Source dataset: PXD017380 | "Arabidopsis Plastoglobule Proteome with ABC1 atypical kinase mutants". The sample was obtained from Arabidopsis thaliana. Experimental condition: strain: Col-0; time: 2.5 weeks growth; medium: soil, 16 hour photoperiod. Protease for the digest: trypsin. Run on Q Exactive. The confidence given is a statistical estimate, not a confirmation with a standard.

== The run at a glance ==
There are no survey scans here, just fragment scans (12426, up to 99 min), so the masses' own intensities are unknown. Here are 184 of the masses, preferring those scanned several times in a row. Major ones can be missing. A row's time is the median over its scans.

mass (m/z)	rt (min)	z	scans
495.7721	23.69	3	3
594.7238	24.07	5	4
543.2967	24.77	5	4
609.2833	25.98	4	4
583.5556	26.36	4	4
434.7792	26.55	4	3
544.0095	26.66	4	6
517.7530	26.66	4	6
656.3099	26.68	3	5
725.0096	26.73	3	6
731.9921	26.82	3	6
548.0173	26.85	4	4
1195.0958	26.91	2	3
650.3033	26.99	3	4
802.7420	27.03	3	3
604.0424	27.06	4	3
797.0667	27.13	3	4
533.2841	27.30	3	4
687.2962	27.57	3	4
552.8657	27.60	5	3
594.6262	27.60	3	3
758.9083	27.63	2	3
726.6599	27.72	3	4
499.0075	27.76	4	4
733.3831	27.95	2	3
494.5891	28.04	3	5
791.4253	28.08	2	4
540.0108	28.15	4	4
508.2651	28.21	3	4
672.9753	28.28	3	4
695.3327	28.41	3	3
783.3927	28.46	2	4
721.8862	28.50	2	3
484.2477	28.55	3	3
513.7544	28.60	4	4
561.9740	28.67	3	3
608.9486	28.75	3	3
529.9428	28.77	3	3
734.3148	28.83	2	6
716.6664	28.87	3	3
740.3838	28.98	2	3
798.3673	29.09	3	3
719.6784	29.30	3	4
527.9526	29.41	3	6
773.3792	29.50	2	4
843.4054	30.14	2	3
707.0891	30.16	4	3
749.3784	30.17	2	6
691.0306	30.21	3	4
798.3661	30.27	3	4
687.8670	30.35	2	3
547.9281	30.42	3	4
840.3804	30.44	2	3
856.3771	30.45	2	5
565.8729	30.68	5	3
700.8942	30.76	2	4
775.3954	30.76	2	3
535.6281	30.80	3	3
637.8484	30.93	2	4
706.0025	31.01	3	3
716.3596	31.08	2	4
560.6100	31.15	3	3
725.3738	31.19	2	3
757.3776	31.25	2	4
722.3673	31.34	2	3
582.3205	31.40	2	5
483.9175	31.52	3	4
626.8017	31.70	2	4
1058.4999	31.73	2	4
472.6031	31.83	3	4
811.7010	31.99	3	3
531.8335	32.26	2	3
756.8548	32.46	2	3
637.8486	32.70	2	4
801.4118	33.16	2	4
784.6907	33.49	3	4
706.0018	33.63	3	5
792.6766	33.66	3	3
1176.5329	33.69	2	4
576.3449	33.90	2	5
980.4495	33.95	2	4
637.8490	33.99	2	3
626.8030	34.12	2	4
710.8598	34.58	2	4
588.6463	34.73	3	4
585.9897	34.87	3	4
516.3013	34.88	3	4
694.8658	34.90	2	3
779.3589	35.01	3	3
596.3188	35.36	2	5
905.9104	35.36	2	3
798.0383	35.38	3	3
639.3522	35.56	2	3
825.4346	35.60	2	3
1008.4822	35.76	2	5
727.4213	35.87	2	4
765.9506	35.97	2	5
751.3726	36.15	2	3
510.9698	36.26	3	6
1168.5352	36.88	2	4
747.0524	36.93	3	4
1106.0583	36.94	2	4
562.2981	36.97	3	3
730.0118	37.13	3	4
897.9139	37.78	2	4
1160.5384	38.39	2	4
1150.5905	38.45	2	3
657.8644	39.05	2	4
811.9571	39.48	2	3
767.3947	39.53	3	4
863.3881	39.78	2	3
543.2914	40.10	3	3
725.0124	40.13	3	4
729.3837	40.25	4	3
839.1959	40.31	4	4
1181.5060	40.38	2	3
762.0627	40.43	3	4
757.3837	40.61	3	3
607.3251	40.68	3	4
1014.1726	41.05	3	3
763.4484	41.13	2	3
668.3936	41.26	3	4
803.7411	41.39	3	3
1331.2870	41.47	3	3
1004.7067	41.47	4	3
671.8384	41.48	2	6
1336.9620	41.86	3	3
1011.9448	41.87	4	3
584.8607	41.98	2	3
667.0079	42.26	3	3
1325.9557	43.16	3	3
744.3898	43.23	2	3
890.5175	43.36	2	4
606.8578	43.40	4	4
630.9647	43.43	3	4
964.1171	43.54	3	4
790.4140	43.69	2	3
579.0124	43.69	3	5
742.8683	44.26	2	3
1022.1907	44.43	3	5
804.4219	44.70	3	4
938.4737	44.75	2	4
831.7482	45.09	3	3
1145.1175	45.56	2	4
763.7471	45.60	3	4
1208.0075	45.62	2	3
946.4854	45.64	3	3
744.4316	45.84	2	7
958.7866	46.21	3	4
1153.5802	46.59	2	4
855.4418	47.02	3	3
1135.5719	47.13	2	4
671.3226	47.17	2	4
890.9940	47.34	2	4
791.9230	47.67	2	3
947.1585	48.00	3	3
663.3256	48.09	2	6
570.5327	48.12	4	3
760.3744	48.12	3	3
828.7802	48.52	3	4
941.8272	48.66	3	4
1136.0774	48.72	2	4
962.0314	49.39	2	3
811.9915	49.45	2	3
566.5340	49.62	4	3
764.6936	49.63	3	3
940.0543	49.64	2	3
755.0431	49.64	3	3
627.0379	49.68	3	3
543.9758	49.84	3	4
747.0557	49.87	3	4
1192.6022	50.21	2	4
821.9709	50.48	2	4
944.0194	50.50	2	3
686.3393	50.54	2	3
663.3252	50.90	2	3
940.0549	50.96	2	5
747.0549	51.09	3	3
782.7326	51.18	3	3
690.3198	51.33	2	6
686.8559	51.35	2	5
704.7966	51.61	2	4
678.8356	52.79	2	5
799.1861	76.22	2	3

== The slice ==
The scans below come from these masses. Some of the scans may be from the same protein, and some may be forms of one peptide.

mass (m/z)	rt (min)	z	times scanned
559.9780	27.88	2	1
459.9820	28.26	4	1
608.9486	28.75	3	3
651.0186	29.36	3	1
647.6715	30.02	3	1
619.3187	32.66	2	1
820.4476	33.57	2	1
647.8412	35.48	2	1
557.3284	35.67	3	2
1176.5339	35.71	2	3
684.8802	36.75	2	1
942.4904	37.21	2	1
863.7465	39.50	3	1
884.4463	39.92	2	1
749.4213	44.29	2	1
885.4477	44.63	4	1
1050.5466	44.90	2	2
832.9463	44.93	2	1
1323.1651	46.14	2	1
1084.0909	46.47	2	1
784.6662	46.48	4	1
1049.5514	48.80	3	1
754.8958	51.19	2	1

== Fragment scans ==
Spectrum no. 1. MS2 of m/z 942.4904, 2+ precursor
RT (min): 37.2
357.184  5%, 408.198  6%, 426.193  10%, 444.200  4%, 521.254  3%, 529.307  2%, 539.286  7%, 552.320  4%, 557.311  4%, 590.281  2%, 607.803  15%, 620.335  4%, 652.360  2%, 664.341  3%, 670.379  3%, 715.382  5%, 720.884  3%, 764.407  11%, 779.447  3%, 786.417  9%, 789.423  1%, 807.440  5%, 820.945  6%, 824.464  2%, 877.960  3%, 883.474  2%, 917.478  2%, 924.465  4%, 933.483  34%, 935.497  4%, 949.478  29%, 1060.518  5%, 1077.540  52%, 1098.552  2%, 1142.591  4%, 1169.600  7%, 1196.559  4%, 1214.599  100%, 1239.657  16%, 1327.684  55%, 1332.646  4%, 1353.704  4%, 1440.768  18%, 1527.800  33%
Likeliest peptide: ENISLLHQYAYYTIR
Reliability: 99%
Peak assignments:
357.184  5% [n/a], 408.198  6% [n/a], 426.193  10% [n/a], 444.200  4% [n/a], 521.254  3% [n/a], 529.307  2% [n/a], 539.286  7% [b5-H2O], 552.320  4% [y4], 557.311  4% [n/a], 590.281  2% [n/a], 607.803  15% [y9²⁺], 620.335  4% [n/a], 652.360  2% [n/a], 664.341  3% [y10²⁺], 670.379  3% [b6], 715.382  5% [y5], 720.884  3% [y11²⁺], 764.407  11% [y12²⁺], 779.447  3% [a7], 786.417  9% [y6], 789.423  1% [b7-H2O], 807.440  5% [b7], 820.945  6% [y13²⁺], 824.464  2% [n/a], 877.960  3% [y14²⁺], 883.474  2% [n/a], 917.478  2% [b8-H2O], 924.465  4% [n/a], 933.483  34% [p-H2O²⁺], 935.497  4% [b8], 949.478  29% [y7], 1060.518  5% [y8-NH3], 1077.540  52% [y8], 1098.552  2% [b9], 1142.591  4% [n/a], 1169.600  7% [b10], 1196.559  4% [n/a], 1214.599  100% [y9], 1239.657  16% [n/a], 1327.684  55% [y10], 1332.646  4% [n/a], 1353.704  4% [n/a], 1440.768  18% [y11], 1527.800  33% [y12]

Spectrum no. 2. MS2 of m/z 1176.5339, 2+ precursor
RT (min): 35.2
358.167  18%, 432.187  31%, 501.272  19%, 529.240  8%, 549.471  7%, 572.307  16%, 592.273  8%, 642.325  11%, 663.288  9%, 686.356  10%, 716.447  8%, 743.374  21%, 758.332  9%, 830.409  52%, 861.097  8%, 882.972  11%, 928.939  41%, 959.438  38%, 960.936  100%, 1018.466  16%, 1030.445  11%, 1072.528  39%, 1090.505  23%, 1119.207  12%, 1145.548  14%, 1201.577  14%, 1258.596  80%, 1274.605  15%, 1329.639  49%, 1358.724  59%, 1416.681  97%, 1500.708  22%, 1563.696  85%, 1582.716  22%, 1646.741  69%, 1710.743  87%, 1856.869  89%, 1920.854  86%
Likeliest peptide: none found

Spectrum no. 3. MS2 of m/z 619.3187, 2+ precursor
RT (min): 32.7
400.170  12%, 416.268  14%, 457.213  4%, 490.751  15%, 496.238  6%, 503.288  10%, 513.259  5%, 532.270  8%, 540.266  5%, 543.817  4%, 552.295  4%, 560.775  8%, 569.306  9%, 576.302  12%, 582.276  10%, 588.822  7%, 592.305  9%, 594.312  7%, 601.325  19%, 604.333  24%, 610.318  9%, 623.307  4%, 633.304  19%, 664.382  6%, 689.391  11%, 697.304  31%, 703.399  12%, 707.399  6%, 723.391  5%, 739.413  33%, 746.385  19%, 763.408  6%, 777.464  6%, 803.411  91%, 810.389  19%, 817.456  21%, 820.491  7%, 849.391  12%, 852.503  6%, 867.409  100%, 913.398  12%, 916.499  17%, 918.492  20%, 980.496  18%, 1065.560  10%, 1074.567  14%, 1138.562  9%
Likeliest peptide: VGTLGLDM[Oxidation]M[Oxidation]LR
Reliability: 99%
Peak assignments:
400.170  12% [n/a], 416.268  14% [n/a], 457.213  4% [n/a], 490.751  15% [y8²⁺], 496.238  6% [n/a], 503.288  10% [n/a], 513.259  5% [n/a], 532.270  8% [y9-H2O²⁺], 540.266  5% [n/a], 543.817  4% [n/a], 552.295  4% [n/a], 560.775  8% [y10-H2O²⁺], 569.306  9% [n/a], 576.302  12% [n/a], 582.276  10% [y4], 588.822  7% [n/a], 592.305  9% [n/a], 594.312  7% [n/a], 601.325  19% [n/a], 604.333  24% [n/a], 610.318  9% [p-H2O²⁺], 623.307  4% [n/a], 633.304  19% [y5-CH4SO], 664.382  6% [n/a], 689.391  11% [n/a], 697.304  31% [y5], 703.399  12% [n/a], 707.399  6% [n/a], 723.391  5% [n/a], 739.413  33% [n/a], 746.385  19% [y6-CH4SO], 763.408  6% [n/a], 777.464  6% [n/a], 803.411  91% [y7-CH4SO], 810.389  19% [y6], 817.456  21% [n/a], 820.491  7% [n/a], 849.391  12% [y7-H2O], 852.503  6% [n/a], 867.409  100% [y7], 913.398  12% [n/a], 916.499  17% [y8-CH4SO], 918.492  20% [n/a], 980.496  18% [y8], 1065.560  10% [n/a], 1074.567  14% [y10-CH4SO], 1138.562  9% [y10]

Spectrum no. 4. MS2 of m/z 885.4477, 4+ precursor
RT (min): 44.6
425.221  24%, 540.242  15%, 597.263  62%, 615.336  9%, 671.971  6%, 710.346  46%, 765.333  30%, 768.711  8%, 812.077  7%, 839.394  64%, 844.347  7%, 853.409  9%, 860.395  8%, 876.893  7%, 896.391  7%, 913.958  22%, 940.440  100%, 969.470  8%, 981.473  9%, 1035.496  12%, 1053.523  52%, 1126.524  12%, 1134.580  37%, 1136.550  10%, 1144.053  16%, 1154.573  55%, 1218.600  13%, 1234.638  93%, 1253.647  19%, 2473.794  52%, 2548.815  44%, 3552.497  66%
Likeliest peptide: LKEFETTLNGTPQDQAALEGAAVTLTELGDYSR
Reliability: 90%
Peak assignments:
425.221  24% [y3], 540.242  15% [y4], 597.263  62% [y5], 615.336  9% [n/a], 671.971  6% [n/a], 710.346  46% [y6], 765.333  30% [n/a], 768.711  8% [n/a], 812.077  7% [n/a], 839.394  64% [y7], 844.347  7% [n/a], 853.409  9% [n/a], 860.395  8% [n/a], 876.893  7% [n/a], 896.391  7% [n/a], 913.958  22% [b17-H2O²⁺], 940.440  100% [y8], 969.470  8% [n/a], 981.473  9% [n/a], 1035.496  12% [n/a], 1053.523  52% [y9], 1126.524  12% [n/a], 1134.580  37% [b22-H2O²⁺], 1136.550  10% [y10-H2O], 1144.053  16% [y22-H2O²⁺], 1154.573  55% [y10], 1218.600  13% [n/a], 1234.638  93% [b11], 1253.647  19% [y11], 2473.794  52% [n/a], 2548.815  44% [n/a], 3552.497  66% [n/a]

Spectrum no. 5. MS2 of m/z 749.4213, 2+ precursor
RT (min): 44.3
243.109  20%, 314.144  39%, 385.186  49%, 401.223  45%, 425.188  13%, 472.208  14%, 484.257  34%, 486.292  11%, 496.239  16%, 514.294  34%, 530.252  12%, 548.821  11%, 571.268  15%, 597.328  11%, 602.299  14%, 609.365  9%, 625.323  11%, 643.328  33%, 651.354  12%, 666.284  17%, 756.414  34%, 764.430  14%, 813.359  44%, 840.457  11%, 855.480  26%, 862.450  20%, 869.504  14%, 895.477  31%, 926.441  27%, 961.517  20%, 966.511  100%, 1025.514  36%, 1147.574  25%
Likeliest peptide: unidentified

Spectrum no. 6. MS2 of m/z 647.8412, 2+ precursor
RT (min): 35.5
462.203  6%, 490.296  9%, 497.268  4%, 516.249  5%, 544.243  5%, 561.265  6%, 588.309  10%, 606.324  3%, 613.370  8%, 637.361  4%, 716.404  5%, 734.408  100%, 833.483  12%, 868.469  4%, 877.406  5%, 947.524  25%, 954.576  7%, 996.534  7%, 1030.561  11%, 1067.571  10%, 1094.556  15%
Likeliest peptide: SLM[Oxidation]NVPFTLEK
Reliability: 99%
Peak assignments:
462.203  6% [b4], 490.296  9% [y4], 497.268  4% [n/a], 516.249  5% [n/a], 544.243  5% [b5-NH3], 561.265  6% [b5], 588.309  10% [internal PFTLE], 606.324  3% [n/a], 613.370  8% [n/a], 637.361  4% [y5], 716.404  5% [y6-H2O], 734.408  100% [y6], 833.483  12% [y7], 868.469  4% [n/a], 877.406  5% [n/a], 947.524  25% [y8], 954.576  7% [n/a], 996.534  7% [n/a], 1030.561  11% [y9-CH4SO], 1067.571  10% [n/a], 1094.556  15% [y9]

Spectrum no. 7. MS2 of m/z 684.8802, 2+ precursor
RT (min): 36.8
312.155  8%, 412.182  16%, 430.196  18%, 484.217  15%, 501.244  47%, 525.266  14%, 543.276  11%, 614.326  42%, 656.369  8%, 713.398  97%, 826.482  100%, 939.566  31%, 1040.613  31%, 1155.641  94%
Likeliest peptide: NVDTLIVIPNDR
Reliability: 99%
Peak assignments:
312.155  8% [n/a], 412.182  16% [b4-H2O], 430.196  18% [b4], 484.217  15% [y4-NH3], 501.244  47% [y4], 525.266  14% [b5-H2O], 543.276  11% [b5], 614.326  42% [y5], 656.369  8% [b6], 713.398  97% [y6], 826.482  100% [y7], 939.566  31% [y8], 1040.613  31% [y9], 1155.641  94% [y10]

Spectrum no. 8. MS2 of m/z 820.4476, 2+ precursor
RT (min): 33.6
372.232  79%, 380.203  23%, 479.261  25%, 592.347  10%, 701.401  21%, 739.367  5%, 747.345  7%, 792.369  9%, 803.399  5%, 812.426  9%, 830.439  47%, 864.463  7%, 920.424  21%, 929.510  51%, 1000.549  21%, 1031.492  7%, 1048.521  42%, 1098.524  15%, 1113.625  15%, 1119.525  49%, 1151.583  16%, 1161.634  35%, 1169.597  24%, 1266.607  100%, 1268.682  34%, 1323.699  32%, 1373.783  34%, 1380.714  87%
Likeliest peptide: HELVLGNTFSAVPGAK
Reliability: 90%
Peak assignments:
372.232  79% [n/a], 380.203  23% [y8-NH3²⁺], 479.261  25% [b4], 592.347  10% [b5], 701.401  21% [n/a], 739.367  5% [n/a], 747.345  7% [n/a], 792.369  9% [n/a], 803.399  5% [n/a], 812.426  9% [n/a], 830.439  47% [n/a], 864.463  7% [b8], 920.424  21% [n/a], 929.510  51% [n/a], 1000.549  21% [n/a], 1031.492  7% [n/a], 1048.521  42% [n/a], 1098.524  15% [n/a], 1113.625  15% [n/a], 1119.525  49% [n/a], 1151.583  16% [b11-H2O], 1161.634  35% [y12], 1169.597  24% [b11], 1266.607  100% [n/a], 1268.682  34% [b12], 1323.699  32% [n/a], 1373.783  34% [y14], 1380.714  87% [n/a]

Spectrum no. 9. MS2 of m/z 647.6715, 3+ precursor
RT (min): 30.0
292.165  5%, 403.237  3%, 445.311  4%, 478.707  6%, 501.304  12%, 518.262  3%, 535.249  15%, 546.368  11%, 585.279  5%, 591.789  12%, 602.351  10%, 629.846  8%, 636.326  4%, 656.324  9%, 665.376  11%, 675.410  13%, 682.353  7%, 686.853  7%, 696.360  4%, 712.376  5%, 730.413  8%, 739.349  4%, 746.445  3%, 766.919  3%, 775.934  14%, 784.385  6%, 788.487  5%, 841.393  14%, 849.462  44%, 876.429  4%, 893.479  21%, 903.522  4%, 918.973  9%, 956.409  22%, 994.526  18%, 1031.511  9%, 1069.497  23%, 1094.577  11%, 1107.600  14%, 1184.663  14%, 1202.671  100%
Likeliest peptide: NEFGYKPTTDLETGLKK
Reliability: 99%
Peak assignments:
292.165  5% [internal YK], 403.237  3% [n/a], 445.311  4% [y4], 478.707  6% [n/a], 501.304  12% [n/a], 518.262  3% [n/a], 535.249  15% [n/a], 546.368  11% [y5], 585.279  5% [n/a], 591.789  12% [n/a], 602.351  10% [n/a], 629.846  8% [n/a], 636.326  4% [n/a], 656.324  9% [n/a], 665.376  11% [n/a], 675.410  13% [y6], 682.353  7% [n/a], 686.853  7% [n/a], 696.360  4% [n/a], 712.376  5% [n/a], 730.413  8% [n/a], 739.349  4% [b6], 746.445  3% [n/a], 766.919  3% [y14-H2O²⁺], 775.934  14% [y14²⁺], 784.385  6% [n/a], 788.487  5% [y7], 841.393  14% [n/a], 849.462  44% [y15²⁺], 876.429  4% [n/a], 893.479  21% [n/a], 903.522  4% [y8], 918.973  9% [n/a], 956.409  22% [n/a], 994.526  18% [n/a], 1031.511  9% [n/a], 1069.497  23% [n/a], 1094.577  11% [n/a], 1107.600  14% [n/a], 1184.663  14% [y11-H2O], 1202.671  100% [y11]

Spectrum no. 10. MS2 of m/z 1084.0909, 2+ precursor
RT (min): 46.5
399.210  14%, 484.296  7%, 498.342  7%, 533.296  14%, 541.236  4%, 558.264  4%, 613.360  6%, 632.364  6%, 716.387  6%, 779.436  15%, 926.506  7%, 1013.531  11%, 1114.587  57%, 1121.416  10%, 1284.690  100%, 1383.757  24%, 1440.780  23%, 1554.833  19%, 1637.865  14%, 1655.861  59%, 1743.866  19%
Likeliest peptide: IIDGITNGVGITSFFVGEVTK
Reliability: 99%
Peak assignments:
399.210  14% [n/a], 484.296  7% [n/a], 498.342  7% [n/a], 533.296  14% [y5], 541.236  4% [n/a], 558.264  4% [n/a], 613.360  6% [b6], 632.364  6% [y6], 716.387  6% [n/a], 779.436  15% [y7], 926.506  7% [y8], 1013.531  11% [y9], 1114.587  57% [y10], 1121.416  10% [n/a], 1284.690  100% [y12], 1383.757  24% [y13], 1440.780  23% [y14], 1554.833  19% [y15], 1637.865  14% [y16-H2O], 1655.861  59% [y16], 1743.866  19% [n/a]

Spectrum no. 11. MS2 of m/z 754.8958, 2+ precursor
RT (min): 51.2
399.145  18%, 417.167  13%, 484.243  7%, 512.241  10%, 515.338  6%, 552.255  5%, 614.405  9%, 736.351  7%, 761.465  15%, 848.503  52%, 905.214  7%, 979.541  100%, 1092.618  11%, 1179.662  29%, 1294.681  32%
Likeliest peptide: DVDSLMSFVNLLR
Reliability: 99%
Peak assignments:
399.145  18% [b4-H2O], 417.167  13% [b4], 484.243  7% [n/a], 512.241  10% [b5-H2O], 515.338  6% [y4], 552.255  5% [n/a], 614.405  9% [y5], 736.351  7% [n/a], 761.465  15% [y6], 848.503  52% [y7], 905.214  7% [n/a], 979.541  100% [y8], 1092.618  11% [y9], 1179.662  29% [y10], 1294.681  32% [y11]

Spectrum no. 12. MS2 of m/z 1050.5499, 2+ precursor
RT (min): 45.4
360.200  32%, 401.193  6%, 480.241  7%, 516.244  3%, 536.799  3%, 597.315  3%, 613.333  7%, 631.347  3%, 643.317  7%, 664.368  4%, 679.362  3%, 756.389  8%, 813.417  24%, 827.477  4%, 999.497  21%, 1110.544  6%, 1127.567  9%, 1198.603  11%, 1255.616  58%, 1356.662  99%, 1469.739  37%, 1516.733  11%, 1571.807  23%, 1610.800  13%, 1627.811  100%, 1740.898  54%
Likeliest peptide: IVM[Oxidation]IGTLTGAQWGLYDAFK
Reliability: 99%
Peak assignments:
360.200  32% [b3], 401.193  6% [n/a], 480.241  7% [y4], 516.244  3% [n/a], 536.799  3% [n/a], 597.315  3% [n/a], 613.333  7% [b6-H2O], 631.347  3% [b6], 643.317  7% [y5], 664.368  4% [n/a], 679.362  3% [n/a], 756.389  8% [y6], 813.417  24% [y7], 827.477  4% [b8-H2O], 999.497  21% [y8], 1110.544  6% [y9-NH3], 1127.567  9% [y9], 1198.603  11% [y10], 1255.616  58% [y11], 1356.662  99% [y12], 1469.739  37% [y13], 1516.733  11% [n/a], 1571.807  23% [n/a], 1610.800  13% [y15-NH3], 1627.811  100% [y15], 1740.898  54% [y16]

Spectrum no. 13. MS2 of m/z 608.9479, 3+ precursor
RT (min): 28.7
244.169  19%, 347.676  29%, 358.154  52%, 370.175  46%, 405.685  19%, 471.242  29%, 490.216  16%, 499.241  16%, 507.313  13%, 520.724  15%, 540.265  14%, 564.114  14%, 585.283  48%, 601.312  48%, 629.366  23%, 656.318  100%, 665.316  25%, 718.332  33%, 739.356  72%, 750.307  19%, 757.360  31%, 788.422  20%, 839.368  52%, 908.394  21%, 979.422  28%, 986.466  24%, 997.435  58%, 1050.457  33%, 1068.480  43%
Likeliest peptide: unidentified

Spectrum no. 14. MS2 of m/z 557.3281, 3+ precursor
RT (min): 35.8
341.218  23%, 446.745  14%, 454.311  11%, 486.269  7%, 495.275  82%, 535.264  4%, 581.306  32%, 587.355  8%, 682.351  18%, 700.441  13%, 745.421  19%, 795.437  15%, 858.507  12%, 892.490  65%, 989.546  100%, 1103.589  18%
Likeliest peptide: NLILLNPPLTPEHAK
Reliability: 99%
Peak assignments:
341.218  23% [b3], 446.745  14% [y8²⁺], 454.311  11% [b4], 486.269  7% [y9-H2O²⁺], 495.275  82% [y9²⁺], 535.264  4% [n/a], 581.306  32% [y5], 587.355  8% [n/a], 682.351  18% [y6], 700.441  13% [n/a], 745.421  19% [n/a], 795.437  15% [y7], 858.507  12% [b8-NH3], 892.490  65% [y8], 989.546  100% [y9], 1103.589  18% [y10]

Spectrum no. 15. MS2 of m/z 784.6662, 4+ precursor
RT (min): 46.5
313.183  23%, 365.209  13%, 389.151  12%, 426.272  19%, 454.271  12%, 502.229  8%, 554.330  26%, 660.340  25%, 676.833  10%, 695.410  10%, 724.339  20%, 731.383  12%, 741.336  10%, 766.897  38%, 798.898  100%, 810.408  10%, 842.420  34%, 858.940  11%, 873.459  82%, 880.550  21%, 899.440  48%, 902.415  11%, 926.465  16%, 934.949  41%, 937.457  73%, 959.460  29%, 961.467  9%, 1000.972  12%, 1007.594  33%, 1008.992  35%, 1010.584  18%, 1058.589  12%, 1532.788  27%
Likeliest peptide: AGLALQPIATALFANSPFTEGKPNGFLSM[Oxidation]R
Reliability: 90%
Peak assignments:
313.183  23% [b4], 365.209  13% [n/a], 389.151  12% [n/a], 426.272  19% [b5], 454.271  12% [n/a], 502.229  8% [n/a], 554.330  26% [b6], 660.340  25% [internal PFTEGK], 676.833  10% [y12²⁺], 695.410  10% [n/a], 724.339  20% [n/a], 731.383  12% [n/a], 741.336  10% [n/a], 766.897  38% [y14-CH4SO²⁺], 798.898  100% [y14²⁺], 810.408  10% [y15-CH4SO²⁺], 842.420  34% [y15²⁺], 858.940  11% [n/a], 873.459  82% [y8-CH4SO], 880.550  21% [n/a], 899.440  48% [y16²⁺], 902.415  11% [n/a], 926.465  16% [n/a], 934.949  41% [y17²⁺], 937.457  73% [y8], 959.460  29% [n/a], 961.467  9% [n/a], 1000.972  12% [n/a], 1007.594  33% [b11], 1008.992  35% [n/a], 1010.584  18% [n/a], 1058.589  12% [n/a], 1532.788  27% [y29²⁺]

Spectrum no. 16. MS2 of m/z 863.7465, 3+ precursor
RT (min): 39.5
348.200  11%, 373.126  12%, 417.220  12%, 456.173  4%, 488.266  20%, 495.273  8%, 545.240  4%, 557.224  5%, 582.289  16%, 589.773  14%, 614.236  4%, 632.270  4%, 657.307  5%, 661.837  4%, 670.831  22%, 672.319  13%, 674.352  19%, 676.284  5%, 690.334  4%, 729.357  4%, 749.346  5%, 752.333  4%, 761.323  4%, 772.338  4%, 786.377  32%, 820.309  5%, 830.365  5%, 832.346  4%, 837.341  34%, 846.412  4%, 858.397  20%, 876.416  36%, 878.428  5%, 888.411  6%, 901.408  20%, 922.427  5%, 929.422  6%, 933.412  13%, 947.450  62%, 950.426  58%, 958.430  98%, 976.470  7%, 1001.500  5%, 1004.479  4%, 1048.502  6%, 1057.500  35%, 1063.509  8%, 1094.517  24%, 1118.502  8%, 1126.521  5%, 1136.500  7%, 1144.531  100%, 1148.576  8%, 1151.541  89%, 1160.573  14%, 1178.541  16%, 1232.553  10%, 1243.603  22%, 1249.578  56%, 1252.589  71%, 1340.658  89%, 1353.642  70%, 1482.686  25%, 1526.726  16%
Likeliest peptide: SNNKDDYLIDAPVSVGDGFSFSGGK
Reliability: 99%
Peak assignments:
348.200  11% [n/a], 373.126  12% [n/a], 417.220  12% [n/a], 456.173  4% [n/a], 488.266  20% [n/a], 495.273  8% [n/a], 545.240  4% [n/a], 557.224  5% [n/a], 582.289  16% [y6], 589.773  14% [b10²⁺], 614.236  4% [n/a], 632.270  4% [n/a], 657.307  5% [n/a], 661.837  4% [n/a], 670.831  22% [y14²⁺], 672.319  13% [n/a], 674.352  19% [n/a], 676.284  5% [n/a], 690.334  4% [n/a], 729.357  4% [y7], 749.346  5% [n/a], 752.333  4% [n/a], 761.323  4% [n/a], 772.338  4% [n/a], 786.377  32% [y8], 820.309  5% [b7-NH3], 830.365  5% [n/a], 832.346  4% [n/a], 837.341  34% [b7], 846.412  4% [n/a], 858.397  20% [n/a], 876.416  36% [n/a], 878.428  5% [n/a], 888.411  6% [n/a], 901.408  20% [y9], 922.427  5% [b18-NH3²⁺], 929.422  6% [n/a], 933.412  13% [n/a], 947.450  62% [n/a], 950.426  58% [b8], 958.430  98% [y10], 976.470  7% [n/a], 1001.500  5% [n/a], 1004.479  4% [b19²⁺], 1048.502  6% [n/a], 1057.500  35% [y11], 1063.509  8% [b9], 1094.517  24% [n/a], 1118.502  8% [n/a], 1126.521  5% [y12-H2O], 1136.500  7% [n/a], 1144.531  100% [y12], 1148.576  8% [n/a], 1151.541  89% [n/a], 1160.573  14% [n/a], 1178.541  16% [b10], 1232.553  10% [b11-NH3], 1243.603  22% [y13], 1249.578  56% [b11], 1252.589  71% [n/a], 1340.658  89% [y14], 1353.642  70% [n/a], 1482.686  25% [n/a], 1526.726  16% [y16]

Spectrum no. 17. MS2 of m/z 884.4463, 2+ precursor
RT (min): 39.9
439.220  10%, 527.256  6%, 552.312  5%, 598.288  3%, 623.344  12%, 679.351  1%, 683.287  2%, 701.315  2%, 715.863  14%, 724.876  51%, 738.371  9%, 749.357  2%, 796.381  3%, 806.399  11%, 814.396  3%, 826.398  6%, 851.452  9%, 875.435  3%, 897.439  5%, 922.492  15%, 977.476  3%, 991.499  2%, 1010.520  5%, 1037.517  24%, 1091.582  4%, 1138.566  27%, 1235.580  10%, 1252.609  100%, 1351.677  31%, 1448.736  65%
Likeliest peptide: VGYPVNTDALDALYEK
Reliability: 99%
Peak assignments:
439.220  10% [y3], 527.256  6% [n/a], 552.312  5% [n/a], 598.288  3% [internal PVNTDA], 623.344  12% [y5], 679.351  1% [n/a], 683.287  2% [n/a], 701.315  2% [n/a], 715.863  14% [y13-H2O²⁺], 724.876  51% [y13²⁺], 738.371  9% [y6], 749.357  2% [n/a], 796.381  3% [n/a], 806.399  11% [y14²⁺], 814.396  3% [n/a], 826.398  6% [y15-NH3²⁺], 851.452  9% [y7], 875.435  3% [p-H2O²⁺], 897.439  5% [n/a], 922.492  15% [y8], 977.476  3% [n/a], 991.499  2% [n/a], 1010.520  5% [n/a], 1037.517  24% [y9], 1091.582  4% [n/a], 1138.566  27% [y10], 1235.580  10% [y11-NH3], 1252.609  100% [y11], 1351.677  31% [y12], 1448.736  65% [y13]

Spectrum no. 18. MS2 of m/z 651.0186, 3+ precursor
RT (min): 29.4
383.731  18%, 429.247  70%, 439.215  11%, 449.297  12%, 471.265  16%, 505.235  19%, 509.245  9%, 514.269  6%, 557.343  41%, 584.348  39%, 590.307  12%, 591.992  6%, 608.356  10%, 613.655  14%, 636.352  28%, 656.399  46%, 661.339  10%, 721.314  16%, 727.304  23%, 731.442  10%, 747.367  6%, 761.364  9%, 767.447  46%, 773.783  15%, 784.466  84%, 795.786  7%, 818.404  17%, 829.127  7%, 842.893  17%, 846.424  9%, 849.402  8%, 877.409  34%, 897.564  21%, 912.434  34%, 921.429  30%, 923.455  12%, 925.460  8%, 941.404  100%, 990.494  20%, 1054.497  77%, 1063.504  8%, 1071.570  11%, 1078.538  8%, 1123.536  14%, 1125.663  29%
Likeliest peptide: LHEEM[Oxidation]AVDLIQVKPGQK
Reliability: 99%
Peak assignments:
383.731  18% [n/a], 429.247  70% [y4], 439.215  11% [n/a], 449.297  12% [n/a], 471.265  16% [n/a], 505.235  19% [n/a], 509.245  9% [b4], 514.269  6% [n/a], 557.343  41% [y5], 584.348  39% [n/a], 590.307  12% [n/a], 591.992  6% [n/a], 608.356  10% [n/a], 613.655  14% [n/a], 636.352  28% [n/a], 656.399  46% [y6], 661.339  10% [n/a], 721.314  16% [n/a], 727.304  23% [b6], 731.442  10% [n/a], 747.367  6% [n/a], 761.364  9% [n/a], 767.447  46% [y7-NH3], 773.783  15% [n/a], 784.466  84% [y7], 795.786  7% [n/a], 818.404  17% [n/a], 829.127  7% [n/a], 842.893  17% [n/a], 846.424  9% [n/a], 849.402  8% [n/a], 877.409  34% [b8-CH4SO], 897.564  21% [y8], 912.434  34% [n/a], 921.429  30% [n/a], 923.455  12% [n/a], 925.460  8% [n/a], 941.404  100% [b8], 990.494  20% [b9-CH4SO], 1054.497  77% [b9], 1063.504  8% [n/a], 1071.570  11% [n/a], 1078.538  8% [n/a], 1123.536  14% [n/a], 1125.663  29% [y10]

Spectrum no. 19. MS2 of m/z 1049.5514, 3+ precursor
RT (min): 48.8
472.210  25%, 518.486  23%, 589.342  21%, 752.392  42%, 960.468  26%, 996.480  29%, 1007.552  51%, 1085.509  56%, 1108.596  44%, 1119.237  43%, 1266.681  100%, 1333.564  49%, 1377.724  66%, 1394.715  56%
Likeliest peptide: AEEAAEQATLAPLIGSSIQSATGVVYNITGGK
Reliability: 90%
Peak assignments:
472.210  25% [b5], 518.486  23% [n/a], 589.342  21% [y6], 752.392  42% [y7], 960.468  26% [n/a], 996.480  29% [b10-H2O], 1007.552  51% [y10], 1085.509  56% [b11], 1108.596  44% [y11], 1119.237  43% [n/a], 1266.681  100% [y13], 1333.564  49% [n/a], 1377.724  66% [y14-NH3], 1394.715  56% [y14]

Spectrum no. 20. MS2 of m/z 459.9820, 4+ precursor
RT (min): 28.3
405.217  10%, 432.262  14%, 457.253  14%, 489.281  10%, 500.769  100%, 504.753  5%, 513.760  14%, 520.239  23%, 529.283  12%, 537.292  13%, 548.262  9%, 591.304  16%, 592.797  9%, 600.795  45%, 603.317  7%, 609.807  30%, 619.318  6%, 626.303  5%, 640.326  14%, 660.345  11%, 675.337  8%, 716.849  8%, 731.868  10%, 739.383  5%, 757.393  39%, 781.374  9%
Likeliest peptide: FKEDVW[Dioxidation]SRPGGGGGISR
Reliability: 90%
Peak assignments:
405.217  10% [b3], 432.262  14% [y4], 457.253  14% [y10²⁺], 489.281  10% [y5], 500.769  100% [y11²⁺], 504.753  5% [n/a], 513.760  14% [n/a], 520.239  23% [b4], 529.283  12% [y6-NH3], 537.292  13% [n/a], 548.262  9% [n/a], 591.304  16% [n/a], 592.797  9% [n/a], 600.795  45% [y12-H2O²⁺], 603.317  7% [y7], 609.807  30% [y12²⁺], 619.318  6% [b5], 626.303  5% [n/a], 640.326  14% [n/a], 660.345  11% [y8], 675.337  8% [n/a], 716.849  8% [y14²⁺], 731.868  10% [n/a], 739.383  5% [y9-H2O], 757.393  39% [y9], 781.374  9% [y15²⁺]

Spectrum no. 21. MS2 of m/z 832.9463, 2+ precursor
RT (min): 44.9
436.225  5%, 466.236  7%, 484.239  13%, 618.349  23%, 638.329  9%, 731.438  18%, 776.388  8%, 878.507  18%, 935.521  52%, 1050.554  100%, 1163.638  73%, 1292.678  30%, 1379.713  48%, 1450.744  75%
Likeliest peptide: ITASELDGFLTELQK
Reliability: 99%
Peak assignments:
436.225  5% [n/a], 466.236  7% [n/a], 484.239  13% [b5-H2O], 618.349  23% [y5], 638.329  9% [y11-NH3²⁺], 731.438  18% [y6], 776.388  8% [n/a], 878.507  18% [y7], 935.521  52% [y8], 1050.554  100% [y9], 1163.638  73% [y10], 1292.678  30% [y11], 1379.713  48% [y12], 1450.744  75% [y13]

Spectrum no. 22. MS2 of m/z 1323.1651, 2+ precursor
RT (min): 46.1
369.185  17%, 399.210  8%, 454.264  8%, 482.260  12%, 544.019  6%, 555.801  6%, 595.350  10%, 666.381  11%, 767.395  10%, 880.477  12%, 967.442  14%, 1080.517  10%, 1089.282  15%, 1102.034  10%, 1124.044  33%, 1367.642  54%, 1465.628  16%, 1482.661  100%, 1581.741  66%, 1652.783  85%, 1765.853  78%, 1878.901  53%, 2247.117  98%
Likeliest peptide: DGLLPGDVILAVDGTELSNSGSDSVSK
Reliability: 90%
Peak assignments:
369.185  17% [n/a], 399.210  8% [n/a], 454.264  8% [n/a], 482.260  12% [internal PGDVI], 544.019  6% [n/a], 555.801  6% [n/a], 595.350  10% [internal PGDVIL], 666.381  11% [n/a], 767.395  10% [b8], 880.477  12% [b9], 967.442  14% [y10], 1080.517  10% [y11], 1089.282  15% [n/a], 1102.034  10% [n/a], 1124.044  33% [y23²⁺], 1367.642  54% [y14], 1465.628  16% [y15-NH3], 1482.661  100% [y15], 1581.741  66% [y16], 1652.783  85% [y17], 1765.853  78% [y18], 1878.901  53% [y19], 2247.117  98% [y23]

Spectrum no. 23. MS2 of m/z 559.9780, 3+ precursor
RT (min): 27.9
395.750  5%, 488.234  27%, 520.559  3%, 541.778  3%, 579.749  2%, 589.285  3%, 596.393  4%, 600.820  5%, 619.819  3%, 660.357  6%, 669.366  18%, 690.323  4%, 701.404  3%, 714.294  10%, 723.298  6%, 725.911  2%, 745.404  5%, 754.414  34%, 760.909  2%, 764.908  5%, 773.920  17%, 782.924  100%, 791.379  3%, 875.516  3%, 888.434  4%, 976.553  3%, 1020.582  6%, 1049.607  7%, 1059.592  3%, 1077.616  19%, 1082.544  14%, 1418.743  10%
Likeliest peptide: LGGLVRPPPTTTPEDK
Reliability: 99%
Peak assignments:
395.750  5% [b8²⁺], 488.234  27% [y4], 520.559  3% [n/a], 541.778  3% [y10²⁺], 579.749  2% [n/a], 589.285  3% [y5], 596.393  4% [b6], 600.820  5% [n/a], 619.819  3% [y11²⁺], 660.357  6% [y12-H2O²⁺], 669.366  18% [y12²⁺], 690.323  4% [y6], 701.404  3% [n/a], 714.294  10% [n/a], 723.298  6% [n/a], 725.911  2% [y13²⁺], 745.404  5% [y14-H2O²⁺], 754.414  34% [y14²⁺], 760.909  2% [n/a], 764.908  5% [n/a], 773.920  17% [y15-H2O²⁺], 782.924  100% [y15²⁺], 791.379  3% [y7], 875.516  3% [n/a], 888.434  4% [y8], 976.553  3% [n/a], 1020.582  6% [n/a], 1049.607  7% [n/a], 1059.592  3% [n/a], 1077.616  19% [n/a], 1082.544  14% [y10], 1418.743  10% [n/a]

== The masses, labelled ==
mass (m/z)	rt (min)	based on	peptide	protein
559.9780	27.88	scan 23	LGGLVRPPPTTTPEDK	hypothetical protein (A0A7G2E0W2)
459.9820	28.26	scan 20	FKEDVW[Dioxidation]SRPGGGGGISR	CPX1 (or a close relative)
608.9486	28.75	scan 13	unassigned	-
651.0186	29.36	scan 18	LHEEM[Oxidation]AVDLIQVKPGQK	SMT2
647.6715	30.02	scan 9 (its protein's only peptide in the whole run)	NEFGYKPTTDLETGLKK	GAE1 (rests on one peptide)
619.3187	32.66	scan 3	VGTLGLDM[Oxidation]M[Oxidation]LR	GSH1
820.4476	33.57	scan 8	HELVLGNTFSAVPGAK	VTE1
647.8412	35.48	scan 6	SLM[Oxidation]NVPFTLEK	PSAT1 (or a close relative)
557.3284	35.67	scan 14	NLILLNPPLTPEHAK	AT4g12830/T20K18_180 (Q93ZN4)
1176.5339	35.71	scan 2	unassigned	-
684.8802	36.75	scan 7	NVDTLIVIPNDR	FTSZ1
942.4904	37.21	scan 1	ENISLLHQYAYYTIR	hypothetical protein (A0A7G2E0W2)
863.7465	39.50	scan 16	SNNKDDYLIDAPVSVGDGFSFSGGK	AT4g12830/T20K18_180 (Q93ZN4)
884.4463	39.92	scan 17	VGYPVNTDALDALYEK	LTA2
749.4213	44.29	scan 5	unassigned	-
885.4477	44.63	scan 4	LKEFETTLNGTPQDQAALEGAAVTLTELGDYSR	Tetratricopeptide repeat (TPR)-like superfamily protein (F4IBX5)
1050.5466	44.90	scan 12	IVM[Oxidation]IGTLTGAQWGLYDAFK	MPT3
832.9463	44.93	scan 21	ITASELDGFLTELQK	KPHMT1
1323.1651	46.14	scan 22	DGLLPGDVILAVDGTELSNSGSDSVSK	ARASP2
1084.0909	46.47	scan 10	IIDGITNGVGITSFFVGEVTK	ndhF
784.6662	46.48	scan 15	AGLALQPIATALFANSPFTEGKPNGFLSM[Oxidation]R	GSH1
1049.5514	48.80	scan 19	AEEAAEQATLAPLIGSSIQSATGVVYNITGGK	FTSZ1
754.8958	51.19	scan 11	DVDSLMSFVNLLR	APR2

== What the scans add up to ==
- Scans 1 and 23: 2 peptides of hypothetical protein (AT9943_LOCUS3214, A0A7G2E0W2). These scans cover residues 292-306 and 496-511 of its 516 residues.
- Scans 3 and 15: 2 peptides of Glutamate--cysteine ligase, chloroplastic (GSH1, P46309). These scans cover residues 239-249 and 271-300 of its 522 residues.
- Scans 7 and 19: 2 peptides of Cell division protein FtsZ homolog 1, chloroplastic (FTSZ1, Q42545). These scans cover residues 219-230 and 299-330 of its 433 residues.
- Scans 14 and 16: 2 peptides of AT4g12830/T20K18_180 (At4g12830, Q93ZN4). These scans cover residues 47-71 and 230-244 of its 393 residues.